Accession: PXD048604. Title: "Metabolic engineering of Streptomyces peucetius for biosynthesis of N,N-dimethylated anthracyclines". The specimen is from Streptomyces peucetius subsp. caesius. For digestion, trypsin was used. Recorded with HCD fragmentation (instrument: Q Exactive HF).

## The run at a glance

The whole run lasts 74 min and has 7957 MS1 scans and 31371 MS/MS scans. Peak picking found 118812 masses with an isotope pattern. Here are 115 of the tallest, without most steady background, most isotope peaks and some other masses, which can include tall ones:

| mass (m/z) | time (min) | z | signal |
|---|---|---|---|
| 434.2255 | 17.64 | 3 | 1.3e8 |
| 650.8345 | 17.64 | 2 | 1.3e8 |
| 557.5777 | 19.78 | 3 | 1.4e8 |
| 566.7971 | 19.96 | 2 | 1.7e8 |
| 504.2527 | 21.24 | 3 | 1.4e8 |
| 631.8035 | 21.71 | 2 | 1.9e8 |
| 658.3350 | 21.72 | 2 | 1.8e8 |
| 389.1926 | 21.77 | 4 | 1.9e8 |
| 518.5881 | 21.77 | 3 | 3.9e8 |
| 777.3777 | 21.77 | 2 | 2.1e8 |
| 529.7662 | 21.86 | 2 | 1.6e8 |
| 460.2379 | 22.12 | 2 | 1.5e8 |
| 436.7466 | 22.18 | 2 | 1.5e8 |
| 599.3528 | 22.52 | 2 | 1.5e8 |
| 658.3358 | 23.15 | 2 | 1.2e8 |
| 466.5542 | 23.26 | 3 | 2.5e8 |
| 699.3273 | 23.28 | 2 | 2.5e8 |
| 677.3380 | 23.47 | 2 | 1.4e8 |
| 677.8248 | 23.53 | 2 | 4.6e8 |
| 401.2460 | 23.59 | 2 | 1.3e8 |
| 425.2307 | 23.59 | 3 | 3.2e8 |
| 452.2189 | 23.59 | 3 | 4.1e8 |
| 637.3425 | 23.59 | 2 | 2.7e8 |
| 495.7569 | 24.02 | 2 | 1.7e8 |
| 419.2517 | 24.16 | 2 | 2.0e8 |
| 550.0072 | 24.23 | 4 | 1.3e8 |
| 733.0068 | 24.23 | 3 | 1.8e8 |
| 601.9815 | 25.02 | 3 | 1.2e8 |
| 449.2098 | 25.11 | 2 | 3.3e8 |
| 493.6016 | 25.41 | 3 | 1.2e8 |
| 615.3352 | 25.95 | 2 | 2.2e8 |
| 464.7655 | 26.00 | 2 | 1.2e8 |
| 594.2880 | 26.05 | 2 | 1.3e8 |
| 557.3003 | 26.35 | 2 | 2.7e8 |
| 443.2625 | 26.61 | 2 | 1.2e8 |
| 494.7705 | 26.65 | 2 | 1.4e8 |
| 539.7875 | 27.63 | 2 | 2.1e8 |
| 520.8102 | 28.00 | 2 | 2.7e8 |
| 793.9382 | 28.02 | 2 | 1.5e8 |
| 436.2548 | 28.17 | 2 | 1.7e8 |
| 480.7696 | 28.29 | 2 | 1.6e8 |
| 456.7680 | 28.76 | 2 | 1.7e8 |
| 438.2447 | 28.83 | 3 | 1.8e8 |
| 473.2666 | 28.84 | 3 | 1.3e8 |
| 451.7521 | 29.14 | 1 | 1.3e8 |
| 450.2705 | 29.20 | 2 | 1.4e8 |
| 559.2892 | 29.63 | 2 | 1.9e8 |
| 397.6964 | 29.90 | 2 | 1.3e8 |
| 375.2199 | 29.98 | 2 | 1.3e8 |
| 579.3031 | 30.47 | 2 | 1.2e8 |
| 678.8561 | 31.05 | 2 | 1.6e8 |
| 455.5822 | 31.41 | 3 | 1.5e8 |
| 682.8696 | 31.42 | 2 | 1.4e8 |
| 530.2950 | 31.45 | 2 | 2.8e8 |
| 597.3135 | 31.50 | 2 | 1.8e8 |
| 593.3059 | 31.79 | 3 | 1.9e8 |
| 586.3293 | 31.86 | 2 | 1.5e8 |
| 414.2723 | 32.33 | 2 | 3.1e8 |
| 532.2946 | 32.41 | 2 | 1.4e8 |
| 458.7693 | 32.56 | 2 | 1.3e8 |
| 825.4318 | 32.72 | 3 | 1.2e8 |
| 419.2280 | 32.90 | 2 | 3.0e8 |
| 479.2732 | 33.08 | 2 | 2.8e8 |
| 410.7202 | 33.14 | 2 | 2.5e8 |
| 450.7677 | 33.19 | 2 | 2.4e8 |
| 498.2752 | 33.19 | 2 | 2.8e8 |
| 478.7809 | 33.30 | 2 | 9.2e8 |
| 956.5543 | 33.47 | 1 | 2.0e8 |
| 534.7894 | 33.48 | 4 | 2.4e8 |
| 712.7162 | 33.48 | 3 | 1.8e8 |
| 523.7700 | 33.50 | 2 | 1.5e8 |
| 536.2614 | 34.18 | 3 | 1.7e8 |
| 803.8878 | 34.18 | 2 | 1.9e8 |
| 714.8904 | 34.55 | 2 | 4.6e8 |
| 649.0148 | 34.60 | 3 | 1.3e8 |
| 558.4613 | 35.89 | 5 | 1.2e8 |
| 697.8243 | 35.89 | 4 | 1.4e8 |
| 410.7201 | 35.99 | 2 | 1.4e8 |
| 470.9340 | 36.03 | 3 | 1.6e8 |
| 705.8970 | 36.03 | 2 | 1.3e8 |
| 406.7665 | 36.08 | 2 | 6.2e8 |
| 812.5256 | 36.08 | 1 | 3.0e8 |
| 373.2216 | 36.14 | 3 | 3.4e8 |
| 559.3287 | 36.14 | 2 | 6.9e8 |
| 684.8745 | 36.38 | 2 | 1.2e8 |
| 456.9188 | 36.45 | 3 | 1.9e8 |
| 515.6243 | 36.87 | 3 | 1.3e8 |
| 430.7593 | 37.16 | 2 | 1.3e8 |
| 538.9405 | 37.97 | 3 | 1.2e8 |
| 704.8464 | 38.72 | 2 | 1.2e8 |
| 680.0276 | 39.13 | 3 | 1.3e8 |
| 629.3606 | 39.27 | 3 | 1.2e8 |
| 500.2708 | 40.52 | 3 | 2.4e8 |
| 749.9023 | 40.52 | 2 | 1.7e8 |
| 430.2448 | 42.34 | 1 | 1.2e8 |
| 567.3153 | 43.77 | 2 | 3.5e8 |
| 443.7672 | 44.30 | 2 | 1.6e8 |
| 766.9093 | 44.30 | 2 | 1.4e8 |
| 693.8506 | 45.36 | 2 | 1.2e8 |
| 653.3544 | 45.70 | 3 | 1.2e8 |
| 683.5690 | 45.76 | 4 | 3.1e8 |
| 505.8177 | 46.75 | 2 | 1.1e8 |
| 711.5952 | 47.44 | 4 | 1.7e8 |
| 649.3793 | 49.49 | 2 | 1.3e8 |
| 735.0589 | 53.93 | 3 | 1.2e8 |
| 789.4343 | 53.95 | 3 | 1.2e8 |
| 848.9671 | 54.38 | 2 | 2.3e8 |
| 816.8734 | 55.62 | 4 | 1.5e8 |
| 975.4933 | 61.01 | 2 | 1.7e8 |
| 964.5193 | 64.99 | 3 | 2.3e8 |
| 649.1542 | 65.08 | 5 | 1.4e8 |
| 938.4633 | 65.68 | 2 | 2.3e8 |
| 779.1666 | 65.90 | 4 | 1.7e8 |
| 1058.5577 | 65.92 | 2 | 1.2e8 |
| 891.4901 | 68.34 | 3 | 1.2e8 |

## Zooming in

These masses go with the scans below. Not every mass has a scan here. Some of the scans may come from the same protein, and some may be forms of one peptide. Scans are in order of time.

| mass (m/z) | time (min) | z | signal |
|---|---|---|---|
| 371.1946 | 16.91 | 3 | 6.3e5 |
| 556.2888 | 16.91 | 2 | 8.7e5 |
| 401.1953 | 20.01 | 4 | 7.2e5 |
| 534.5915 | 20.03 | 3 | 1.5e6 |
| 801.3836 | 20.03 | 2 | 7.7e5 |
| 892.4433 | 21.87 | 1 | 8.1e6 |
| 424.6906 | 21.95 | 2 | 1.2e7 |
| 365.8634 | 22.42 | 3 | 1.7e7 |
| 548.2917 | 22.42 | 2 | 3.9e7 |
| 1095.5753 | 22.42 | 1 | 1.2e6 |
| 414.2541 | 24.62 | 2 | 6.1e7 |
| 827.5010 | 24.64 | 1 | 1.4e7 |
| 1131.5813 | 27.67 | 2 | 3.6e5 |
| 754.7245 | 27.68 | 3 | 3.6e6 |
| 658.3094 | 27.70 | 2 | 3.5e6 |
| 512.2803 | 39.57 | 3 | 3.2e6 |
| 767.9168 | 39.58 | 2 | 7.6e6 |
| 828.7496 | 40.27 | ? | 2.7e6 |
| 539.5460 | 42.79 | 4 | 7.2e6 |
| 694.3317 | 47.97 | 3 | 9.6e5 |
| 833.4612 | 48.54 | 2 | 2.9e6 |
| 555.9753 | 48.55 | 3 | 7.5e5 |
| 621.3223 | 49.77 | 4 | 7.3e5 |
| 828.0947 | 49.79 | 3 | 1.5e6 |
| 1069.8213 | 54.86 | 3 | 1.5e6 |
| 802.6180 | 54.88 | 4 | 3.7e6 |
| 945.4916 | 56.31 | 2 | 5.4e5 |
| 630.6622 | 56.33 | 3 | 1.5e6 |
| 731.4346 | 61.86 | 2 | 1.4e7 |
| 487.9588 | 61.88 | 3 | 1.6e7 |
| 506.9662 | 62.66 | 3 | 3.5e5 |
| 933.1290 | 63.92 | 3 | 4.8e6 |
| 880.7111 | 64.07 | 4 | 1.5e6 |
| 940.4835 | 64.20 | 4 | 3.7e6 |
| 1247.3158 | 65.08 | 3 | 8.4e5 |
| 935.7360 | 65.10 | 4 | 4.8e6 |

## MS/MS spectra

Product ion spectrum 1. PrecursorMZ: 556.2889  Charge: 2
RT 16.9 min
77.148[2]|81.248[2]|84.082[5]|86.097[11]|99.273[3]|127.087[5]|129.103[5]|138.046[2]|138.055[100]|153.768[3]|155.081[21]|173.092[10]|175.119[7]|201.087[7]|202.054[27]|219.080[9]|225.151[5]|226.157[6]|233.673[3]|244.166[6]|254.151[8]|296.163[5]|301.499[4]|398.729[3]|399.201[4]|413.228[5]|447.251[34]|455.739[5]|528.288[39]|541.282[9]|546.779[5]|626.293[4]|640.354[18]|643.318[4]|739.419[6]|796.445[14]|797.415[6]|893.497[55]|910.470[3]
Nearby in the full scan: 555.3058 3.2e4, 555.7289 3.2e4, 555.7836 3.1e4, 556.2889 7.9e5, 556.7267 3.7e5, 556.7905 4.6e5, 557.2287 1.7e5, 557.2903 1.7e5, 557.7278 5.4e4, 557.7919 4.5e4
Annotation:
175.119: y1
413.228: y3
541.282: y4
640.354: y5
739.419: y6
796.445: y7
398.729: y7^2
893.497: y8
447.251: y8^2
219.080: b2
155.081: b2-CH4SO
254.151: internal PGV
Best match: AM(ox)PGVVQHTR
Posterior probability: 99%
Protein: Delta-aminolevulinic acid dehydratase (hemB, A0ABY6I9H6)

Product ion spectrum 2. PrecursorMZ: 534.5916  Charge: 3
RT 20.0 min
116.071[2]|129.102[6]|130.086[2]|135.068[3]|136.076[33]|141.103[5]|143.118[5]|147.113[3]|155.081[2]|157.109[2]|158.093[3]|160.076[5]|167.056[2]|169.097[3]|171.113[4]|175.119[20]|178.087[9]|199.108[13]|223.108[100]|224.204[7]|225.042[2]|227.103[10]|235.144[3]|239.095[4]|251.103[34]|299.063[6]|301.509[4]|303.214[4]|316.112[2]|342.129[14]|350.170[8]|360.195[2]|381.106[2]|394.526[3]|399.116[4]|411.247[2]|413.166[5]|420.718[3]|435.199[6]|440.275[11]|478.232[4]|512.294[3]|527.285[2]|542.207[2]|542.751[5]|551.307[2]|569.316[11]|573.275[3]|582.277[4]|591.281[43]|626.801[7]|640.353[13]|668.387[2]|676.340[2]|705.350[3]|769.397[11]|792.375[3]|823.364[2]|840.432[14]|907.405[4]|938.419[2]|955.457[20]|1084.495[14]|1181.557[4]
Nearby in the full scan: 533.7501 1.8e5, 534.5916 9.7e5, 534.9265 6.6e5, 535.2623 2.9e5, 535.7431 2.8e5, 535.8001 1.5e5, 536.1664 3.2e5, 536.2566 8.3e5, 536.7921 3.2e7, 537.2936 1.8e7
Annotation:
175.119: y1
303.214: y2
440.275: y3
569.316: y4
640.353: y5
769.397: y6
840.432: y7
420.718: y7^2
955.457: y8
478.232: y8^2
1084.495: y9
542.751: y9^2
1181.557: y10
591.281: y10^2
626.801: y11^2
676.340: y12^2
251.103: b2
350.170: b3
157.109: y1-H2O
158.093: y1-NH3
551.307: y4-H2O
938.419: y8-NH3
582.277: y10-H2O^2
223.108: a2
141.103: internal AP-CO
143.118: internal VA-CO
169.097: internal AP
171.113: internal VA
199.108: internal PE-CO
227.103: internal PE
316.112: internal EDA
342.129: internal PED
413.166: internal APED
542.207: internal PEDAE
136.076: immonium Y
Best match: SYVAPEDAEAEHKR
Posterior probability: 99%

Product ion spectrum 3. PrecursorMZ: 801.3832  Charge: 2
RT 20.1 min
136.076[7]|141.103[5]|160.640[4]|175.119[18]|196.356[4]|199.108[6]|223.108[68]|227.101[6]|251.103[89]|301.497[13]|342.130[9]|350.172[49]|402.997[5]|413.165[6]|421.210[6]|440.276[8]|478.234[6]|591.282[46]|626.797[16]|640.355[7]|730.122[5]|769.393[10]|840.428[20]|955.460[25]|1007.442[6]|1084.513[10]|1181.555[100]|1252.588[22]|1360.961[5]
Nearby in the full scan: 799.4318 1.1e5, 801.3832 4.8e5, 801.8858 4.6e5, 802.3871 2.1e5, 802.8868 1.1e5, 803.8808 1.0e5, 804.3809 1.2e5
The same neutral mass as scan 2, at another charge and at about the same time. The peaks in common include that scan's y6, y7, y8, y8^2, y9, y10, y10^2 and y11^2.
Annotation:
175.119: y1
440.276: y3
640.355: y5
769.393: y6
840.428: y7
955.460: y8
478.234: y8^2
1084.513: y9
1181.555: y10
591.282: y10^2
1252.588: y11
626.797: y11^2
251.103: b2
350.172: b3
421.210: b4
223.108: a2
199.108: internal PE-CO
227.101: internal PE
342.130: internal PED
413.165: internal APED
136.076: immonium Y
Best match: SYVAPEDAEAEHKR
Posterior probability: 99%

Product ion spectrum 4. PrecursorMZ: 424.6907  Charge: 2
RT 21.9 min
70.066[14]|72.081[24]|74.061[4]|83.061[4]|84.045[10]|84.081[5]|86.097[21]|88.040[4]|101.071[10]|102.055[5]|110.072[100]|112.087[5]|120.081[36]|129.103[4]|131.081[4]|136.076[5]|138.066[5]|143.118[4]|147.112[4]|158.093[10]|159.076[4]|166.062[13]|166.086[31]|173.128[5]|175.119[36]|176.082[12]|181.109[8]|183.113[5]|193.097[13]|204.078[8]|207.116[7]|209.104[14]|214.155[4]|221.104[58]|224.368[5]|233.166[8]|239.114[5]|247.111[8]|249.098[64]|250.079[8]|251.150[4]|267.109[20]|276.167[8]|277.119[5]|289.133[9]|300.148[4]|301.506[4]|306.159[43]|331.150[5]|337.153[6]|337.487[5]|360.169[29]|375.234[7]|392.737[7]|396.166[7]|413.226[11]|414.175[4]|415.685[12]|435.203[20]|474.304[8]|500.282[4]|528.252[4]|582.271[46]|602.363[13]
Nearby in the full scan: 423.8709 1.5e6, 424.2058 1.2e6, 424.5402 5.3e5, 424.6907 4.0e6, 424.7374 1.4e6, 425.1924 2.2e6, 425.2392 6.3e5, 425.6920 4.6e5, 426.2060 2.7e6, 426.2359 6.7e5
Annotation: -
Best match: unknown

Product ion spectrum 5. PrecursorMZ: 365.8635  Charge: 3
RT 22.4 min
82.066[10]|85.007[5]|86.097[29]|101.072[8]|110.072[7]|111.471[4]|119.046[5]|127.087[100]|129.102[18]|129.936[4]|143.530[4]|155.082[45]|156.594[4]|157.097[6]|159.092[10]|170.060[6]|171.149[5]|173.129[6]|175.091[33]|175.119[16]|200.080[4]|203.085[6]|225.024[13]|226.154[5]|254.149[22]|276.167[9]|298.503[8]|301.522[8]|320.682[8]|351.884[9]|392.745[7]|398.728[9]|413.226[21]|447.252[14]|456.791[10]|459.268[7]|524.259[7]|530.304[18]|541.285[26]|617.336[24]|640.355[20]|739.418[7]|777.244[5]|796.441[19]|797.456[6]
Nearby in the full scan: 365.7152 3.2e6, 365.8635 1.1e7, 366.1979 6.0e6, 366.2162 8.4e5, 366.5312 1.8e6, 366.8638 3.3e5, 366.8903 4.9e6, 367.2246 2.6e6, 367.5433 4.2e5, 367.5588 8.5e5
Against scan 1, this peptide measures about 15.99 Da lighter. Shared peaks include that scan's y1, y3, y4, y5, y6, y7, y7^2 and y8^2. Moved by the same mass: that scan's b2 to 203.085.
Annotation:
175.119: y1
276.167: y2
413.226: y3
541.285: y4
640.355: y5
320.682: y5^2
739.418: y6
796.441: y7
398.728: y7^2
447.252: y8^2
298.503: y8^3
203.085: b2
524.259: y4-NH3
175.091: a2
254.149: internal PGV
101.072: immonium Q
110.072: immonium H
Best match: AMPGVVQHTR
Posterior probability: 99%
Protein: Delta-aminolevulinic acid dehydratase (hemB, A0ABY6I9H6)

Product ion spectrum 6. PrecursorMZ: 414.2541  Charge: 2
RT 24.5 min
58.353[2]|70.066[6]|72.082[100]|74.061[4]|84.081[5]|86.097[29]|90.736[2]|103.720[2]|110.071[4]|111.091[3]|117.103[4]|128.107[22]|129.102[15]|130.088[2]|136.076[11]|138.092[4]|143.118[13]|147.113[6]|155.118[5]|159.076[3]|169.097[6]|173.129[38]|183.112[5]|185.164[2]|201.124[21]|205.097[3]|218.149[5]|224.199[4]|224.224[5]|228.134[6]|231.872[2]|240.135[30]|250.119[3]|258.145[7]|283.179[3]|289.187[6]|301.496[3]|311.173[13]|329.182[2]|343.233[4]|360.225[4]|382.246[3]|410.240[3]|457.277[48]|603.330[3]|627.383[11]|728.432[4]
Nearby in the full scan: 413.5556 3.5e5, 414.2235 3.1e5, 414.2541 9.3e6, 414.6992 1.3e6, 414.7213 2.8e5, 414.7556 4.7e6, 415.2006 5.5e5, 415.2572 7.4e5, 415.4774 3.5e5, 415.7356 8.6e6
Annotation:
147.113: y1
218.149: y2
289.187: y3
360.225: y4
457.277: y5
627.383: y7
728.432: y8
201.124: b2
258.145: b3
129.102: y1-H2O
130.088: y1-NH3
183.112: b2-H2O
240.135: b3-H2O
173.129: a2
159.076: internal TG
169.097: internal PA
311.173: internal PAAA
70.066: immonium P
72.082: immonium V
74.061: immonium T
84.081: immonium K-NH3
86.097: immonium L/I
Best match: VTGIPAAAK
Posterior probability: 99%

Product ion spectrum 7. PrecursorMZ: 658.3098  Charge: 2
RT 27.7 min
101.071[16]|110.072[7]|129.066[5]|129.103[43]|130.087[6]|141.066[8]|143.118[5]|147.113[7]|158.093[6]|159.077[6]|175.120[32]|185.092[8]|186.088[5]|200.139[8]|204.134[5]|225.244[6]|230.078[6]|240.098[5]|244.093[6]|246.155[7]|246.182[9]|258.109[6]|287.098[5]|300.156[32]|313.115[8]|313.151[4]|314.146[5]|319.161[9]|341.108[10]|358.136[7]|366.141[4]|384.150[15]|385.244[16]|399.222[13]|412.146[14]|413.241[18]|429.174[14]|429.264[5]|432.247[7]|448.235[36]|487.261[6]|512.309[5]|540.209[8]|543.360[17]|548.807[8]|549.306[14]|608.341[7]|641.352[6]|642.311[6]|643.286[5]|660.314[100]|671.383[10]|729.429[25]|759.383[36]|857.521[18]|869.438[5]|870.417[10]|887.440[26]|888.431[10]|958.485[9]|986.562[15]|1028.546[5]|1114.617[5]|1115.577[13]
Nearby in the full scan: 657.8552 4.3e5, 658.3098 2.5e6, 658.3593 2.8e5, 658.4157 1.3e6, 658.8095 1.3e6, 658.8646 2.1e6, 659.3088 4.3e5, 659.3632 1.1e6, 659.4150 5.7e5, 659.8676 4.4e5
Annotation:
175.120: y1
246.155: y2
448.235: y4
660.314: y6
759.383: y7
887.440: y8
958.485: y9
129.066: b2
244.093: b3
358.136: b4
429.174: b5
158.093: y1-NH3
642.311: y6-H2O
643.286: y6-NH3
869.438: y8-H2O
870.417: y8-NH3
341.108: b4-NH3
412.146: b5-NH3
540.209: b6-NH3
101.071: a2
186.088: internal NA
230.078: internal DN
287.098: internal GDN
314.146: internal NAQ
Best match: AGDNAQVPDMAAR
Posterior probability: 99%

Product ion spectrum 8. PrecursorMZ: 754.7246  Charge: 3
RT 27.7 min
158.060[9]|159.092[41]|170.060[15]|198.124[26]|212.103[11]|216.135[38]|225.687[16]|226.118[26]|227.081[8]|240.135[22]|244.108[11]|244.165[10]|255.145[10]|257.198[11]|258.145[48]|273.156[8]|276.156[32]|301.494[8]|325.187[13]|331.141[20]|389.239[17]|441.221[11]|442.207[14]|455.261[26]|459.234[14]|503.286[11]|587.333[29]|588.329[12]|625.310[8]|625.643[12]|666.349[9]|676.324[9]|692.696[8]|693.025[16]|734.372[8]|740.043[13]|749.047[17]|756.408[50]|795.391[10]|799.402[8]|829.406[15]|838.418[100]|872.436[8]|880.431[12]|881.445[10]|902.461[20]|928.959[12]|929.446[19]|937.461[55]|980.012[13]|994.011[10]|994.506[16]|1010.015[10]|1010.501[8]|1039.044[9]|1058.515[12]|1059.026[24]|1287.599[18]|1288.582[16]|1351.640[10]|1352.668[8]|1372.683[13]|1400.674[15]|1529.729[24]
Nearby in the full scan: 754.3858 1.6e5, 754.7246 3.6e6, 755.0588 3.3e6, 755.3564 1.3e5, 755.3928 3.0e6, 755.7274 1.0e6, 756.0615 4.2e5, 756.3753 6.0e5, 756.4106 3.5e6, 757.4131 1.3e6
Annotation:
276.156: y2
389.239: y3
503.286: y4
666.349: y5
795.391: y6
1351.640: y11
676.324: y11^2
838.418: y14^2
902.461: y15^2
1010.015: y17^2
692.696: y18^3
244.108: b2
331.141: b3
459.234: b4
587.333: b5
880.431: b15^2
937.461: b16^2
994.011: b17^2
1058.515: b18^2
258.145: y2-H2O
829.406: y14-H2O^2
441.221: b4-H2O
442.207: b4-NH3
928.959: b16-NH3^2
749.047: p-NH3^3
198.124: internal PQ-CO
216.135: internal SK
226.118: internal PQ
255.145: internal GSK-H2O
257.198: internal KK
273.156: internal GSK
325.187: internal PQV
159.092: immonium W
693.025: y18^3 M+1
994.506: b17^2 M+1
1059.026: b18^2 M+1
Best match: WGSKKPQVVGERDEYNIEK
Posterior probability: 99%

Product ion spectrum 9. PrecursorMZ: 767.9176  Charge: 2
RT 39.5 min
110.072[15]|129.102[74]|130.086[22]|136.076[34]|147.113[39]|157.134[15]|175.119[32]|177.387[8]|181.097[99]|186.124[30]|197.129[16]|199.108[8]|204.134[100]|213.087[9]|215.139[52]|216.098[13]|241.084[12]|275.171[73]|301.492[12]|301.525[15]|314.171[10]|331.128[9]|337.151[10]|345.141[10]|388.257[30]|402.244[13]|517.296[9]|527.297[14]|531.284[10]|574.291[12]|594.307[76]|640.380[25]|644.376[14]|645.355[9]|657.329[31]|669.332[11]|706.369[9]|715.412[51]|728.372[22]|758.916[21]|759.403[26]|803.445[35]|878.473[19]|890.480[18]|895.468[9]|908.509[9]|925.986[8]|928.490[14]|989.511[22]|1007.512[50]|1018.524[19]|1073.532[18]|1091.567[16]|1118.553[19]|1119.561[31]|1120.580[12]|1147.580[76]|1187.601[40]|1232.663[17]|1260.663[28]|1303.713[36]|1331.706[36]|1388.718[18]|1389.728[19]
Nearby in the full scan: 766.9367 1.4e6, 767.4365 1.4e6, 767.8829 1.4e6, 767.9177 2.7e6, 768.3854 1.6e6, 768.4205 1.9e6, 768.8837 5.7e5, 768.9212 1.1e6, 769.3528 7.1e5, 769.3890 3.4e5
Annotation:
147.113: y1
204.134: y2
275.171: y3
388.257: y4
517.296: y5
645.355: y6
895.468: y8
527.297: b5
640.380: b6
803.445: b7
890.480: b8
1018.524: b9
1147.580: b10
574.291: b10^2
1260.663: b11
1331.706: b12
1388.718: b13
129.102: y1-H2O
130.086: y1-NH3
186.124: y2-H2O
1119.561: y10-H2O
1303.713: y12-H2O
1232.663: a11
758.916: p-H2O^2
759.403: p-NH3^2
216.098: internal SQ
314.171: internal LAE
345.141: internal SQE
136.076: immonium Y
1389.728: b13 M+1
Best match: GRLAELYSQELAGK
Posterior probability: 99%

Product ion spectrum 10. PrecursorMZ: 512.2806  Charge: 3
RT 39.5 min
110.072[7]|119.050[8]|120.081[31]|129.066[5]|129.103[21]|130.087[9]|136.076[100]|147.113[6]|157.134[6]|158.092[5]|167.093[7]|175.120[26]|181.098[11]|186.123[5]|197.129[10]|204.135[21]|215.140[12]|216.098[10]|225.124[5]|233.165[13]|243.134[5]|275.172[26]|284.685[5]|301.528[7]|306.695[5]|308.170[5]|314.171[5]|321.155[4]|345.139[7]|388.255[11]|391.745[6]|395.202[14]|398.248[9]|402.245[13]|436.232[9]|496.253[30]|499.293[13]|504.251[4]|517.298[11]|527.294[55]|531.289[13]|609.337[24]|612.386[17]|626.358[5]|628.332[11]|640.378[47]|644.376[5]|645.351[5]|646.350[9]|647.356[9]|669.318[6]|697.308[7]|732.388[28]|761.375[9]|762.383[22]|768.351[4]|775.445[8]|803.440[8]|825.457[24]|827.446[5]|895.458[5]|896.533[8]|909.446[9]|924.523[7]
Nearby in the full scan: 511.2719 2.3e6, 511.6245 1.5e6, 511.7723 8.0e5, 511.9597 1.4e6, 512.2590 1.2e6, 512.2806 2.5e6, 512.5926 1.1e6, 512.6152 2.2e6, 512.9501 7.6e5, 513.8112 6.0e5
The same neutral mass as scan 9, in a different charge state and at about the same time. Shared peaks include that scan's b7, y1, y2, y3, y4, y5, y6 and y8.
Annotation:
147.113: y1
204.135: y2
275.172: y3
388.255: y4
517.298: y5
645.351: y6
732.388: y7
895.458: y8
398.248: b4
527.294: b5
640.378: b6
803.440: b7
129.103: y1-H2O
130.087: y1-NH3
186.123: y2-H2O
628.332: y6-NH3
496.253: y9-NH3^2
612.386: a6
775.445: a7
129.066: internal AG
215.140: internal EL-CO
216.098: internal SQ
225.124: internal EL-H2O
243.134: internal EL
314.171: internal LAE
345.139: internal SQE
136.076: immonium Y
Best match: GRLAELYSQELAGK
Posterior probability: 99%
Another precursor seems to contribute: INRLEAAGVITGYR/3 at m/z 511.62, with y1 175.120, y3 395.202, y5 609.337, b5 626.358, b8 825.457, b9 924.523

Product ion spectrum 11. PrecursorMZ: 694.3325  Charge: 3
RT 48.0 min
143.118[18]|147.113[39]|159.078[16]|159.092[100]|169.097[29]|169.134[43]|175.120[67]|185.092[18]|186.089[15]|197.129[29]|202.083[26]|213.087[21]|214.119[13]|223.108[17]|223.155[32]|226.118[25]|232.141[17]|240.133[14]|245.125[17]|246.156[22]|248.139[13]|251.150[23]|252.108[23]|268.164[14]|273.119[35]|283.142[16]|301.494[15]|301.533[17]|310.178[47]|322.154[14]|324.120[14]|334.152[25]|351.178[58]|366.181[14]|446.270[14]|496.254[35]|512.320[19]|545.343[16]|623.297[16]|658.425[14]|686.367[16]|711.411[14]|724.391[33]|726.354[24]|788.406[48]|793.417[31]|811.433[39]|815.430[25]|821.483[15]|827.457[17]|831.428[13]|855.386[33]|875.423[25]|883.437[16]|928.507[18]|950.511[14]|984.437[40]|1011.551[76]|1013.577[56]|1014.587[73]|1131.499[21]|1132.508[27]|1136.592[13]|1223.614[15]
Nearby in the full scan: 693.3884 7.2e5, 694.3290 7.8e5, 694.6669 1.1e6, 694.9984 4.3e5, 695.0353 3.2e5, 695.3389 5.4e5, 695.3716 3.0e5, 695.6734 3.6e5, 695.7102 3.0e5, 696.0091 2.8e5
Annotation:
147.113: y1
310.178: y2
496.254: y3
726.354: y5
855.386: y6
984.437: y7
1131.499: y8
623.297: y14^3
214.119: b2
351.178: b3
334.152: b3-NH3
159.092: immonium W
1132.508: y8 M+1
Best match: VNHIDKGWFEETEWYK
Posterior probability: 99%

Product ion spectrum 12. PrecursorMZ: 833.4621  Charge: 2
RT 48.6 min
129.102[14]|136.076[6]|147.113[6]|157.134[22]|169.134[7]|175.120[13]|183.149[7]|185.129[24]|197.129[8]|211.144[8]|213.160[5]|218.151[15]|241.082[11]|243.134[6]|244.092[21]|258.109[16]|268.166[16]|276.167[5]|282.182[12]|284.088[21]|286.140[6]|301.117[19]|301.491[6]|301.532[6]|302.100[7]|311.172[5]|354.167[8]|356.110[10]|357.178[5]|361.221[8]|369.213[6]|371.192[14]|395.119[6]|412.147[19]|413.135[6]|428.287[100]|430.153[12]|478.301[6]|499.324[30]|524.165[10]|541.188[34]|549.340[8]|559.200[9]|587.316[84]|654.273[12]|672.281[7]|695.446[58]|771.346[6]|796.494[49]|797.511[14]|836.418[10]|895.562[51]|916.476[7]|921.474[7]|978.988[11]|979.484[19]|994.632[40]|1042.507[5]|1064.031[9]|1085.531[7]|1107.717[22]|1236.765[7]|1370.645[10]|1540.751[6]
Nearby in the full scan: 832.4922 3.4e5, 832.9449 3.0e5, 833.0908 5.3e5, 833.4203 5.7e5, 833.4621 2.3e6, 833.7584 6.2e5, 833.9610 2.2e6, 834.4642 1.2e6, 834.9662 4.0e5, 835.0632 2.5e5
Annotation:
147.113: y1
218.151: y2
428.287: y4
499.324: y5
695.446: y7
796.494: y8
895.562: y9
994.632: y10
1107.717: y11
1236.765: y12
302.100: b3
430.153: b4
559.200: b5
672.281: b6
771.346: b7
129.102: y1-H2O
284.088: b3-H2O
412.147: b4-H2O
413.135: b4-NH3
541.188: b5-H2O
654.273: b6-H2O
157.134: internal LA-CO
169.134: internal PV-CO
183.149: internal PL-CO
185.129: internal LA
197.129: internal PV
211.144: internal PL
213.160: internal LV
243.134: internal EL
244.092: internal DQ
258.109: internal QE
268.166: internal PVA
282.182: internal APL
301.117: internal GDQ
369.213: internal TPVA
371.192: internal QEL
478.301: internal PVAPL
549.340: internal PVAPLA
Best match: EGDQELVVTPVAPLAK
Posterior probability: 99%

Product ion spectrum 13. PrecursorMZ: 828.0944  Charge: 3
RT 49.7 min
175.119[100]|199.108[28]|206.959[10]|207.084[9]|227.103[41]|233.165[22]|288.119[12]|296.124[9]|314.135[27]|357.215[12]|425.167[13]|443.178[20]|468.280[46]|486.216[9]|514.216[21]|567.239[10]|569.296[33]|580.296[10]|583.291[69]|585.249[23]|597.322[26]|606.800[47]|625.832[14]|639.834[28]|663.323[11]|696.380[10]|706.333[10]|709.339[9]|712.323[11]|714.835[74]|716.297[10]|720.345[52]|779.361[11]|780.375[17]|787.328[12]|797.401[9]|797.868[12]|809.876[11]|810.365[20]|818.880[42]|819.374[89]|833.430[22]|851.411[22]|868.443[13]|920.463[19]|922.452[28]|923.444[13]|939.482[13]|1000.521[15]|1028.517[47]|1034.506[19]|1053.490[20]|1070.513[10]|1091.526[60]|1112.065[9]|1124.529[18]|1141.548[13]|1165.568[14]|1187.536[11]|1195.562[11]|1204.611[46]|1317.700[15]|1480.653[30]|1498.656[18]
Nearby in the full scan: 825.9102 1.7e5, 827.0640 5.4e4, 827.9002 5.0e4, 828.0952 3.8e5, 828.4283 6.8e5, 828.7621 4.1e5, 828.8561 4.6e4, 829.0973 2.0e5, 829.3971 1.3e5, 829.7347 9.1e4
Annotation:
175.119: y1
663.323: y6
720.345: y7
833.430: y8
920.463: y9
1034.506: y10
1091.526: y11
1204.611: y12
1317.700: y13
1028.517: b10
1165.568: b11
583.291: b11^2
639.834: b12^2
696.380: b13^2
233.165: a2
1000.521: a10
Best match: FLDAGDRGPVHLLGNSLGGAVC(cam)TR
Posterior probability: 90%

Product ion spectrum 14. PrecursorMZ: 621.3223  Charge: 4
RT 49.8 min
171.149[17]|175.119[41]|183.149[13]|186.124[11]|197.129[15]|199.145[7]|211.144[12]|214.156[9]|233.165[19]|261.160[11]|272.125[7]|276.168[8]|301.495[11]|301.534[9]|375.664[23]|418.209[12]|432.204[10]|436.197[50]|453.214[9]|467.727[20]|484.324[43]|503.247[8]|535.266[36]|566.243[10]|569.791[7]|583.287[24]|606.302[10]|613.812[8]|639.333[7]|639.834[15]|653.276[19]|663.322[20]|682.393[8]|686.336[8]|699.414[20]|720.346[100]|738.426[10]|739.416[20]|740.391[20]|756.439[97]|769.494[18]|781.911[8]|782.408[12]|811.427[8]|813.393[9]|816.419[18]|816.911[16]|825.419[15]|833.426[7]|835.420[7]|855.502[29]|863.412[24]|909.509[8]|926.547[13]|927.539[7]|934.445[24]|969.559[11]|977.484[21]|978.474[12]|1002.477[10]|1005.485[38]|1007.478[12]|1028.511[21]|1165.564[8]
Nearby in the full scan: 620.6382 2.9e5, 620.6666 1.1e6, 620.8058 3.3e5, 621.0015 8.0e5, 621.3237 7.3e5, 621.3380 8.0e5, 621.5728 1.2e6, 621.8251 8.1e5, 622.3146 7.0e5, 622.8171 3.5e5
The same neutral mass as scan 13, in a different charge state and at about the same time. Recurring here: scan 13's b10, b11, b11^2, b12^2, y1, y6, y7 and y8.
Annotation:
175.119: y1
276.168: y2
436.197: y3
535.266: y4
606.302: y5
663.322: y6
720.346: y7
833.426: y8
261.160: b2
1028.511: b10
1165.564: b11
583.287: b11^2
639.834: b12^2
781.911: b15^2
825.419: b16^2
816.911: b16-NH3^2
233.165: a2
782.408: b15^2 M+1
Best match: FLDAGDRGPVHLLGNSLGGAVC(cam)TR
Posterior probability: 99%
Another precursor seems to contribute: MRYDSPLAAVGNTPLVR/3 at m/z 620.67, with y4 484.324, y6 699.414, y7 756.439, y8 855.502, b7 863.412, b8 934.445, b9 1005.485

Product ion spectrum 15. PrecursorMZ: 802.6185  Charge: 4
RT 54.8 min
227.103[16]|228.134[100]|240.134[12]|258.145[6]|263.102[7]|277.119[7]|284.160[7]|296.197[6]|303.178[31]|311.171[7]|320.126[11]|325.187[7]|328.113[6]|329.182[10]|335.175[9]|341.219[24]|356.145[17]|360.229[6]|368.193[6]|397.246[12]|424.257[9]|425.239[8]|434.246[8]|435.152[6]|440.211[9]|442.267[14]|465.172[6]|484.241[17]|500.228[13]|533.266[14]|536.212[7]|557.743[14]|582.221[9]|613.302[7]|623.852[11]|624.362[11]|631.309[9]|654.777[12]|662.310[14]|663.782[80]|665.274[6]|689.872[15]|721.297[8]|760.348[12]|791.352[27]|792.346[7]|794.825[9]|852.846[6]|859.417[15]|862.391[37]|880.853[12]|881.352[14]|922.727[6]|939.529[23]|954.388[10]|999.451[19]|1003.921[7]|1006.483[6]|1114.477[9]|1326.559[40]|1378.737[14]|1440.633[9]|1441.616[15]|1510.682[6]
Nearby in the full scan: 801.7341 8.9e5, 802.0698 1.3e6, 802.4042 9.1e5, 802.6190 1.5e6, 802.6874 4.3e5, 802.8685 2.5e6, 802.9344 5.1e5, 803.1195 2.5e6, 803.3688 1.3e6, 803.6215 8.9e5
Annotation:
303.178: y2
533.266: y4
662.310: y5
791.352: y6
862.391: y7
999.451: y8
500.228: y8^2
1114.477: y9
557.743: y9^2
1326.559: y11
663.782: y11^2
721.297: y12^2
794.825: y13^2
880.853: y15^2
954.388: y16^2
1003.921: y17^2
922.727: y23^3
228.134: b2
341.219: b3
442.267: b4
654.777: y11-H2O^2
424.257: b4-H2O
425.239: b4-NH3
227.103: internal PE
240.134: internal EK-H2O
258.145: internal EK
263.102: internal DF
277.119: internal FE
311.171: internal NLT-H2O
320.126: internal FGD
328.113: internal DPD
329.182: internal NLT
356.145: internal PEE
435.152: internal GDFD
465.172: internal PDDH
484.241: internal PEEK
536.212: internal PDDHA
631.309: internal PEEKF
760.348: internal PEEKFE
881.352: y15^2 M+1
Best match: INLTPEEKFEVFGDFDPDDHAEETEQR
Posterior probability: 99%

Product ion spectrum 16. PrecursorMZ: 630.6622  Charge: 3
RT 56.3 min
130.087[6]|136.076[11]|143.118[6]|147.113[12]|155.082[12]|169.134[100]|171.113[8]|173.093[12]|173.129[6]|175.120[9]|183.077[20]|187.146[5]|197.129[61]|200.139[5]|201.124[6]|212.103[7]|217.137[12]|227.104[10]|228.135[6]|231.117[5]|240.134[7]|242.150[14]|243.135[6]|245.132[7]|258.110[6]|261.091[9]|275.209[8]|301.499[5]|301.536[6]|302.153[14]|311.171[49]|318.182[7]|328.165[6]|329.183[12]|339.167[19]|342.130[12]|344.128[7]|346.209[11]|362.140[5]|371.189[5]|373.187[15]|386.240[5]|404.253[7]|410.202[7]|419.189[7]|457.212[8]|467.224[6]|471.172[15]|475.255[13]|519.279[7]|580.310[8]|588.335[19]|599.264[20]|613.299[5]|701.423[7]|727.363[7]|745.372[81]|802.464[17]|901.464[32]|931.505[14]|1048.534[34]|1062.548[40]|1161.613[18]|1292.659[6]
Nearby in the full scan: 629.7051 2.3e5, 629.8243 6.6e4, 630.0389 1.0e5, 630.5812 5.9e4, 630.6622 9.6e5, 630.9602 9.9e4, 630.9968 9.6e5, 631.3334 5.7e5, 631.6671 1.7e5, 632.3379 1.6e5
Annotation:
147.113: y1
275.209: y2
404.253: y3
519.279: y4
745.372: y6
373.187: y6^2
901.464: y8
1048.534: y9
1161.613: y10
1292.659: y11
258.110: b3
130.087: y1-NH3
386.240: y3-H2O
727.363: y6-H2O
183.077: b2-H2O
339.167: b4-H2O
410.202: b5-H2O
467.224: b6-H2O
580.310: b7-H2O
173.093: a2
228.135: internal AGV
242.150: internal AGI
302.153: internal GIM
318.182: internal LFG
342.130: internal PED
471.172: internal PEDE
599.264: internal PEDEK
Best match: EAGVAGIMLFGVPEDEKK
Posterior probability: 99%
Protein: Delta-aminolevulinic acid dehydratase (hemB, A0ABY6I9H6)

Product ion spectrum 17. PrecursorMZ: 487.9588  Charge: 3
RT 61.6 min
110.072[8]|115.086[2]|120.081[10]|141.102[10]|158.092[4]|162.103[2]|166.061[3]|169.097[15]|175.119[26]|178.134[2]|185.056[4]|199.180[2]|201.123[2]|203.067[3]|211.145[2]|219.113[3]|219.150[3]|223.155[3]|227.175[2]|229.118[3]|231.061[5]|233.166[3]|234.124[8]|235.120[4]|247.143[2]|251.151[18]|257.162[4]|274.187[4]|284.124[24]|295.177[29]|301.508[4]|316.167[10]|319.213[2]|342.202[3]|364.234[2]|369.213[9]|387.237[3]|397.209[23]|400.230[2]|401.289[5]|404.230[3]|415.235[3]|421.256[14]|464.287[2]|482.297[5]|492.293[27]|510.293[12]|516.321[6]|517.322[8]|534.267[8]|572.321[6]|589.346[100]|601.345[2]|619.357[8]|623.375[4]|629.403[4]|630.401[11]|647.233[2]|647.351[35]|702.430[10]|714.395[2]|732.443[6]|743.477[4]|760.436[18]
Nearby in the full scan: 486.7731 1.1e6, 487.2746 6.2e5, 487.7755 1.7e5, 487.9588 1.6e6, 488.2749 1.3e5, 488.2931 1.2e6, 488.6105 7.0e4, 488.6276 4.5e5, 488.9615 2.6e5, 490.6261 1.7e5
Annotation:
175.119: y1
274.187: y2
421.256: y3
492.293: y4
589.346: y5
295.177: y5^2
702.430: y6
251.151: b2
534.267: b5
647.351: b6
760.436: b7
158.092: y1-NH3
257.162: y2-NH3
404.230: y3-NH3
572.321: y5-NH3
223.155: a2
619.357: a6
732.443: a7
141.102: internal PA-CO
169.097: internal PA
199.180: internal LI-CO
201.123: internal DL-CO
211.145: internal LP
219.113: internal AF
219.150: internal FV-CO
227.175: internal LI
229.118: internal DL
235.120: internal HP
247.143: internal FV
284.124: internal PAD
316.167: internal PAF
342.202: internal DLI
397.209: internal PADL
415.235: internal PAFV
510.293: internal PADLI
623.375: internal PADLIL
110.072: immonium H
120.081: immonium F
Best match: LHPADLILPAFVR
Posterior probability: 99%
Protein: Delta-aminolevulinic acid dehydratase (hemB, A0ABY6I9H6)

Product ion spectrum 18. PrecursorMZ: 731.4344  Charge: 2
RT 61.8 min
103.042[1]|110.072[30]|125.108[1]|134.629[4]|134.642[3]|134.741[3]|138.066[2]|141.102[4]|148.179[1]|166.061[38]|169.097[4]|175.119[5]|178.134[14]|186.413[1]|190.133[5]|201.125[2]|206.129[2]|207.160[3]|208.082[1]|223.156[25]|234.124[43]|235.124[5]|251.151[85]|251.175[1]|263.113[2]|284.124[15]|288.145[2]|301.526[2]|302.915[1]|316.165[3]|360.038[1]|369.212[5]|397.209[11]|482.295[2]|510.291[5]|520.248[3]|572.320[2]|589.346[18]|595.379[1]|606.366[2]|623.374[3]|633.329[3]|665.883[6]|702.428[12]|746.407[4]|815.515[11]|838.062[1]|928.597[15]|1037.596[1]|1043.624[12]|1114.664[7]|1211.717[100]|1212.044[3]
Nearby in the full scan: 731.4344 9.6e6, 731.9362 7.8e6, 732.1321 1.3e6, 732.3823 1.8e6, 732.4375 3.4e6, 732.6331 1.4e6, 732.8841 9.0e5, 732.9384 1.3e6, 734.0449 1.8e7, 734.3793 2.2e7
The same neutral mass as scan 17, at another charge and at about the same time. Shared peaks include scan 17's b2, y1, y5 and y6.
Annotation:
175.119: y1
589.346: y5
702.428: y6
815.515: y7
928.597: y8
1043.624: y9
1114.664: y10
1211.717: y11
606.366: y11^2
251.151: b2
572.320: y5-NH3
665.883: y12-H2O^2
223.156: a2
141.102: internal PA-CO
169.097: internal PA
284.124: internal PAD
316.165: internal PAF
397.209: internal PADL
510.291: internal PADLI
623.374: internal PADLIL
110.072: immonium H
Best match: LHPADLILPAFVR
Posterior probability: 99%
Protein: Delta-aminolevulinic acid dehydratase (hemB, A0ABY6I9H6)

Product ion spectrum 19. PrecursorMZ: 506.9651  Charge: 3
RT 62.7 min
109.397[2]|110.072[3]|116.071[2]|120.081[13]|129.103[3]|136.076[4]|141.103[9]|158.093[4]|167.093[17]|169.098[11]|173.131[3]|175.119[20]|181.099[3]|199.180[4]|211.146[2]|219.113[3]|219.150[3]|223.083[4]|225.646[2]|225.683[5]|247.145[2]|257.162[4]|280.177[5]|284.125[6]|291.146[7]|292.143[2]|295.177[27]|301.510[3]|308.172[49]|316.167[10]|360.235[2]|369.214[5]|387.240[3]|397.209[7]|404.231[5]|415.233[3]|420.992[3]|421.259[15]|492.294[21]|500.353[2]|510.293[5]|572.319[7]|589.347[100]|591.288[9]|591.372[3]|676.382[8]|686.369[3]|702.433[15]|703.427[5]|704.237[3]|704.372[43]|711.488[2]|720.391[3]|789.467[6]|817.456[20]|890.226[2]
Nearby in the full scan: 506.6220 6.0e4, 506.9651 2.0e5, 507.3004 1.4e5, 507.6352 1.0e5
Relative to scan 17, the neutral mass is about 57.02 Da heavier. Shared peaks include scan 17's y1, y3, y4, y5, y5^2 and y6. Moved by the same mass: scan 17's b2 to 308.172, b5 to 591.288, b6 to 704.372, b7 to 817.456.
Annotation:
175.119: y1
421.259: y3
492.294: y4
589.347: y5
295.177: y5^2
702.433: y6
308.172: b2
591.288: b5
704.372: b6
817.456: b7
158.093: y1-NH3
257.162: y2-NH3
404.231: y3-NH3
572.319: y5-NH3
686.369: b6-H2O
280.177: a2
676.382: a6
789.467: a7
141.103: internal PA-CO
169.098: internal PA
211.146: internal LP
219.113: internal AF
219.150: internal FV-CO
247.145: internal FV
284.125: internal PAD
316.167: internal PAF
397.209: internal PADL
415.233: internal PAFV
510.293: internal PADLI
110.072: immonium H
120.081: immonium F
Best match: (cam)-LHPADLILPAFVR
Posterior probability: 50%
Next best: LH(cam)PADLILPAFVR (20%)
The doubt is over which residue is modified.
Protein: Delta-aminolevulinic acid dehydratase (hemB, A0ABY6I9H6), if the peptide is right

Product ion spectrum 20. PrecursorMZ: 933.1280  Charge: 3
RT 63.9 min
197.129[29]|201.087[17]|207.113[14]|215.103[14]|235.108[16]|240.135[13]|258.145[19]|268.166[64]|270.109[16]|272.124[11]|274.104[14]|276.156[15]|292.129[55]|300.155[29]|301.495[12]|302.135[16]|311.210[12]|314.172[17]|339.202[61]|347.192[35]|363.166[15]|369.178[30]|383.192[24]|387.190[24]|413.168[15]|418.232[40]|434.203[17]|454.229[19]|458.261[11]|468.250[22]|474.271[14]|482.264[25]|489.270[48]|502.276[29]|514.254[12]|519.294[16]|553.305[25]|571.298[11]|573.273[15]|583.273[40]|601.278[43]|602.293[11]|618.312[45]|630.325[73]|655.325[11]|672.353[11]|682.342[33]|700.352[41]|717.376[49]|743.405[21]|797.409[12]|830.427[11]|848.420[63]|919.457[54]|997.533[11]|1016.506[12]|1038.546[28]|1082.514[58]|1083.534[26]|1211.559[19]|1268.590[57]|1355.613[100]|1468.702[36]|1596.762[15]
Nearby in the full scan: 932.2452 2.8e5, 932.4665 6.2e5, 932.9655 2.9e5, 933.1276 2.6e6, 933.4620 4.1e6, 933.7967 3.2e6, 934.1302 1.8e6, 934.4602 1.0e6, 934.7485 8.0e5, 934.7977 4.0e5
Annotation:
276.156: y2
347.192: y3
418.232: y4
489.270: y5
618.312: y6
717.376: y7
848.420: y8
919.457: y9
1082.514: y10
1211.559: y11
1268.590: y12
1355.613: y13
1468.702: y14
1596.762: y15
300.155: b3
387.190: b4
601.278: b6
700.352: b7
797.409: b8
1038.546: b11
258.145: y2-H2O
369.178: b4-H2O
468.250: b5-H2O
583.273: b6-H2O
682.342: b7-H2O
672.353: a7
197.129: internal VP
201.087: internal AE
207.113: internal AY-CO
215.103: internal VD
235.108: internal AY
268.166: internal PVA
272.124: internal EAA
274.104: internal SGE
292.129: internal YQ
302.135: internal SVD
314.172: internal VDV
339.202: internal PVAA
363.166: internal AYQ
434.203: internal AAYQ
630.325: internal PVAAYQ
Best match: VAESVDVPVAAYQISGEYAMVEAAAEK
Posterior probability: 99%
Protein: Delta-aminolevulinic acid dehydratase (hemB, A0ABY6I9H6)

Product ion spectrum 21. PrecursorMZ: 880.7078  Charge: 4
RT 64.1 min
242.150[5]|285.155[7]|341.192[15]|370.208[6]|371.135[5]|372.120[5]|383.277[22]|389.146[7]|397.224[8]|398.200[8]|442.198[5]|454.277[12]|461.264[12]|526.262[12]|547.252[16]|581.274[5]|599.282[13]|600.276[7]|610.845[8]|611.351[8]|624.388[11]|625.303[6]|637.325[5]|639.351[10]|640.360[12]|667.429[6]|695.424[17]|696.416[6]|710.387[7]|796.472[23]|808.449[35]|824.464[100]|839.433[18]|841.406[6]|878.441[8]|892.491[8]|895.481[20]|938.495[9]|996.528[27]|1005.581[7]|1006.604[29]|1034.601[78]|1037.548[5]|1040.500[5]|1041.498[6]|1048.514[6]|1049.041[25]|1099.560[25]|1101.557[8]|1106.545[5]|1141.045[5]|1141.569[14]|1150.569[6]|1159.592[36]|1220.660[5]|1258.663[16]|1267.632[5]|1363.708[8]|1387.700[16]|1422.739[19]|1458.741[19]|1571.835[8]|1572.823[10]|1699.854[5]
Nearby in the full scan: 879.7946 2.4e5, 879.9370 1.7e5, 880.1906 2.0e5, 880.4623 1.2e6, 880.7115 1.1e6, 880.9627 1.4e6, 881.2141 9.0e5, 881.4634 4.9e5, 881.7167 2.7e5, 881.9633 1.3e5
Annotation:
341.192: y3
454.277: y4
640.360: y5
808.449: y7
895.481: y8
996.528: y9
1159.592: y10
1258.663: y11
1387.700: y12
1458.741: y13
1571.835: y14
1049.041: y20^2
1106.545: y21^2
383.277: b3
624.388: b6
695.424: b7
824.464: b8
461.264: b9^2
1034.601: b10
610.845: b11^2
1422.739: b13
1141.569: y10-H2O
667.429: a7
796.472: a8
1006.604: a10
242.150: internal QL
285.155: internal GVQ
371.135: internal WSD-H2O
389.146: internal WSD
397.224: internal PLW
526.262: internal PSGGVQ
599.282: internal PLWSD
611.351: b11^2 M+1
Best match: RLLPSGAEPLWSDPSGGVQLAEVYTSPAWIGHK as its M+1 isotope
Posterior probability: 95%

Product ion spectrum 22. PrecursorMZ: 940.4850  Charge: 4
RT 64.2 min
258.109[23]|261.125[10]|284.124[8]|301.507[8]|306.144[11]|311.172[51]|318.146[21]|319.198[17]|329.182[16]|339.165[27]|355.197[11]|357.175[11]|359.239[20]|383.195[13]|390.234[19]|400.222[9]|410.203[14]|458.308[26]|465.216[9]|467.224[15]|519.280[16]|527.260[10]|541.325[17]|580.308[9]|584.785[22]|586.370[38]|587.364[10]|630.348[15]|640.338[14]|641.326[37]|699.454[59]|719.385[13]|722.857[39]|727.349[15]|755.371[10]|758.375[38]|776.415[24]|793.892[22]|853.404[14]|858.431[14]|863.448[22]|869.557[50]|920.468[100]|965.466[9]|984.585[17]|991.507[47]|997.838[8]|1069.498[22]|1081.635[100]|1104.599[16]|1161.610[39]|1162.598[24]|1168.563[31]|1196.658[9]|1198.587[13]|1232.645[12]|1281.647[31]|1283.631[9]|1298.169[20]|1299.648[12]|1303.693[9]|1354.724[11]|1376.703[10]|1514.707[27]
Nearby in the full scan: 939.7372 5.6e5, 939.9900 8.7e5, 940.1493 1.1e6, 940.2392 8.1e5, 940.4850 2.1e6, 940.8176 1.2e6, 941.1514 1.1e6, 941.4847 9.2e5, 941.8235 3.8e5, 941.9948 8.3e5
Annotation:
359.239: y3
458.308: y4
586.370: y5
699.454: y6
869.557: y8
984.585: y9
1081.635: y10
541.325: y10^2
1196.658: y11
1354.724: y13
1298.169: y25^2
258.109: b3
357.175: b4
858.431: b9
1161.610: b12
339.165: b4-H2O
410.203: b5-H2O
467.224: b6-H2O
580.308: b7-H2O
727.349: b8-H2O
329.182: a4
318.146: internal GIM(ox)
383.195: internal GVPE
465.216: internal M(ox)LFG
Best match: EAGVAGIM(ox)LFGVPEDEKKDGLGTAGTDPDGILQVAIR as its M+3 isotope
Posterior probability: 90%
Protein: Delta-aminolevulinic acid dehydratase (hemB, A0ABY6I9H6)

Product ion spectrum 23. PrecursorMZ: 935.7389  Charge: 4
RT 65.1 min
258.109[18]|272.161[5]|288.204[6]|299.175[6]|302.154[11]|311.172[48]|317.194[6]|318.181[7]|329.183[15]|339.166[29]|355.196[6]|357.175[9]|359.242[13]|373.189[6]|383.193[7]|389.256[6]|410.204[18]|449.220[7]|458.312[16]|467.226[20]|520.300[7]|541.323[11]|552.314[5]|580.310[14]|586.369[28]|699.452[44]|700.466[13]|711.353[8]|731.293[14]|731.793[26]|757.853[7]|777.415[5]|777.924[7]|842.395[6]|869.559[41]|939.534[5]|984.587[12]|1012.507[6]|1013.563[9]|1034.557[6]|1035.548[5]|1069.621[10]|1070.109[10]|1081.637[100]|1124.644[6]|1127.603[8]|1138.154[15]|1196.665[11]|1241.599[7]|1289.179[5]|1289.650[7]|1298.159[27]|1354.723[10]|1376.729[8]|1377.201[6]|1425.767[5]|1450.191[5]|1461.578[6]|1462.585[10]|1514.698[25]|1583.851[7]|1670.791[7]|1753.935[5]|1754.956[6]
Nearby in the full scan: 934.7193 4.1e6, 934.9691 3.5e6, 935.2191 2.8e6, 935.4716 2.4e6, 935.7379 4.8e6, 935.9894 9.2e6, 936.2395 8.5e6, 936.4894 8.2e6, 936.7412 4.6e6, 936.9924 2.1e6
Annotation:
288.204: y2
359.242: y3
458.312: y4
586.369: y5
699.452: y6
869.559: y8
984.587: y9
1081.637: y10
541.323: y10^2
1196.665: y11
1354.723: y13
1425.767: y14
1583.851: y16
1753.935: y18
1127.603: y22^2
1298.159: y25^2
258.109: b3
357.175: b4
1289.179: y25-H2O^2
1289.650: y25-NH3^2
339.166: b4-H2O
410.204: b5-H2O
467.226: b6-H2O
580.310: b7-H2O
711.353: b8-H2O
329.183: a4
272.161: internal LGT
302.154: internal GIM
318.181: internal LFG
373.189: internal AGIM
383.193: internal GVPE
449.220: internal MLFG
Best match: EAGVAGIMLFGVPEDEKKDGLGTAGTDPDGILQVAIR
Posterior probability: 90%
Protein: Delta-aminolevulinic acid dehydratase (hemB, A0ABY6I9H6)

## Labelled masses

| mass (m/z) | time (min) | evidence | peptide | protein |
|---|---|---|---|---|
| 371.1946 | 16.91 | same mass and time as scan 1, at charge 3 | AM(ox)PGVVQHTR | hemB |
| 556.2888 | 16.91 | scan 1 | AM(ox)PGVVQHTR | hemB |
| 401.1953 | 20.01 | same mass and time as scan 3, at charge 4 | SYVAPEDAEAEHKR | - |
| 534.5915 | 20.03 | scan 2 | SYVAPEDAEAEHKR | - |
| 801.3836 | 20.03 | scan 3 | SYVAPEDAEAEHKR | - |
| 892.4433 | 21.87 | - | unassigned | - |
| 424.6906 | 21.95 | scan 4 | unassigned | - |
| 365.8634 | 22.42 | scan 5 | AMPGVVQHTR | hemB |
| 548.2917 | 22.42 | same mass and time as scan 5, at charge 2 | AMPGVVQHTR | hemB |
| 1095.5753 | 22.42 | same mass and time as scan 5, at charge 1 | AMPGVVQHTR | hemB |
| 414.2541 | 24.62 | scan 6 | VTGIPAAAK | - |
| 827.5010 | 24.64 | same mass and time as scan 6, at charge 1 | VTGIPAAAK | - |
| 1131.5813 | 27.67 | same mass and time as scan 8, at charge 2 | WGSKKPQVVGERDEYNIEK | - |
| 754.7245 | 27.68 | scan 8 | WGSKKPQVVGERDEYNIEK | - |
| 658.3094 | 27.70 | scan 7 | AGDNAQVPDMAAR | - |
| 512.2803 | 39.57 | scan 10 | GRLAELYSQELAGK | - |
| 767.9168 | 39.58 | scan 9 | GRLAELYSQELAGK | - |
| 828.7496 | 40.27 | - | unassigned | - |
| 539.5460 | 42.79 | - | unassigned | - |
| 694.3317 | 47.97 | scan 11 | VNHIDKGWFEETEWYK | - |
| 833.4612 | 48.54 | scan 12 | EGDQELVVTPVAPLAK | - |
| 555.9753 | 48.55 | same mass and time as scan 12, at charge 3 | EGDQELVVTPVAPLAK | - |
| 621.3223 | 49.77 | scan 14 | FLDAGDRGPVHLLGNSLGGAVC(cam)TR | - |
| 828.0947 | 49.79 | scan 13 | FLDAGDRGPVHLLGNSLGGAVC(cam)TR | - |
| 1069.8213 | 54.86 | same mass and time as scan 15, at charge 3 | INLTPEEKFEVFGDFDPDDHAEETEQR | - |
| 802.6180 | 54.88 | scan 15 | INLTPEEKFEVFGDFDPDDHAEETEQR | - |
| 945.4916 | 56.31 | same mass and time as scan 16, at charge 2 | EAGVAGIMLFGVPEDEKK | hemB |
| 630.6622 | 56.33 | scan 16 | EAGVAGIMLFGVPEDEKK | hemB |
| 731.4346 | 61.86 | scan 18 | LHPADLILPAFVR | hemB |
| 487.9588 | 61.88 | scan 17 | LHPADLILPAFVR | hemB |
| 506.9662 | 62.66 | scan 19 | (cam)-LHPADLILPAFVR (uncertain) | hemB, if the peptide is right |
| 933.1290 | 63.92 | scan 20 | VAESVDVPVAAYQISGEYAMVEAAAEK | hemB |
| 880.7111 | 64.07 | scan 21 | RLLPSGAEPLWSDPSGGVQLAEVYTSPAWIGHK as its M+1 isotope | - |
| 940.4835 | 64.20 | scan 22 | EAGVAGIM(ox)LFGVPEDEKKDGLGTAGTDPDGILQVAIR as its M+3 isotope | hemB |
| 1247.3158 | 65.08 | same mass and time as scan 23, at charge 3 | EAGVAGIMLFGVPEDEKKDGLGTAGTDPDGILQVAIR | hemB |
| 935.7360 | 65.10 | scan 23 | EAGVAGIMLFGVPEDEKKDGLGTAGTDPDGILQVAIR | hemB |

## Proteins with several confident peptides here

- Scans 1, 5, 16, 17, 18, 20, 22 and 23: 5 peptides of Delta-aminolevulinic acid dehydratase (hemB, A0ABY6I9H6). These scans cover residues 30-42, 53-62, 74-110 and 267-293 of its 333 residues. Scan 19 may belong here too.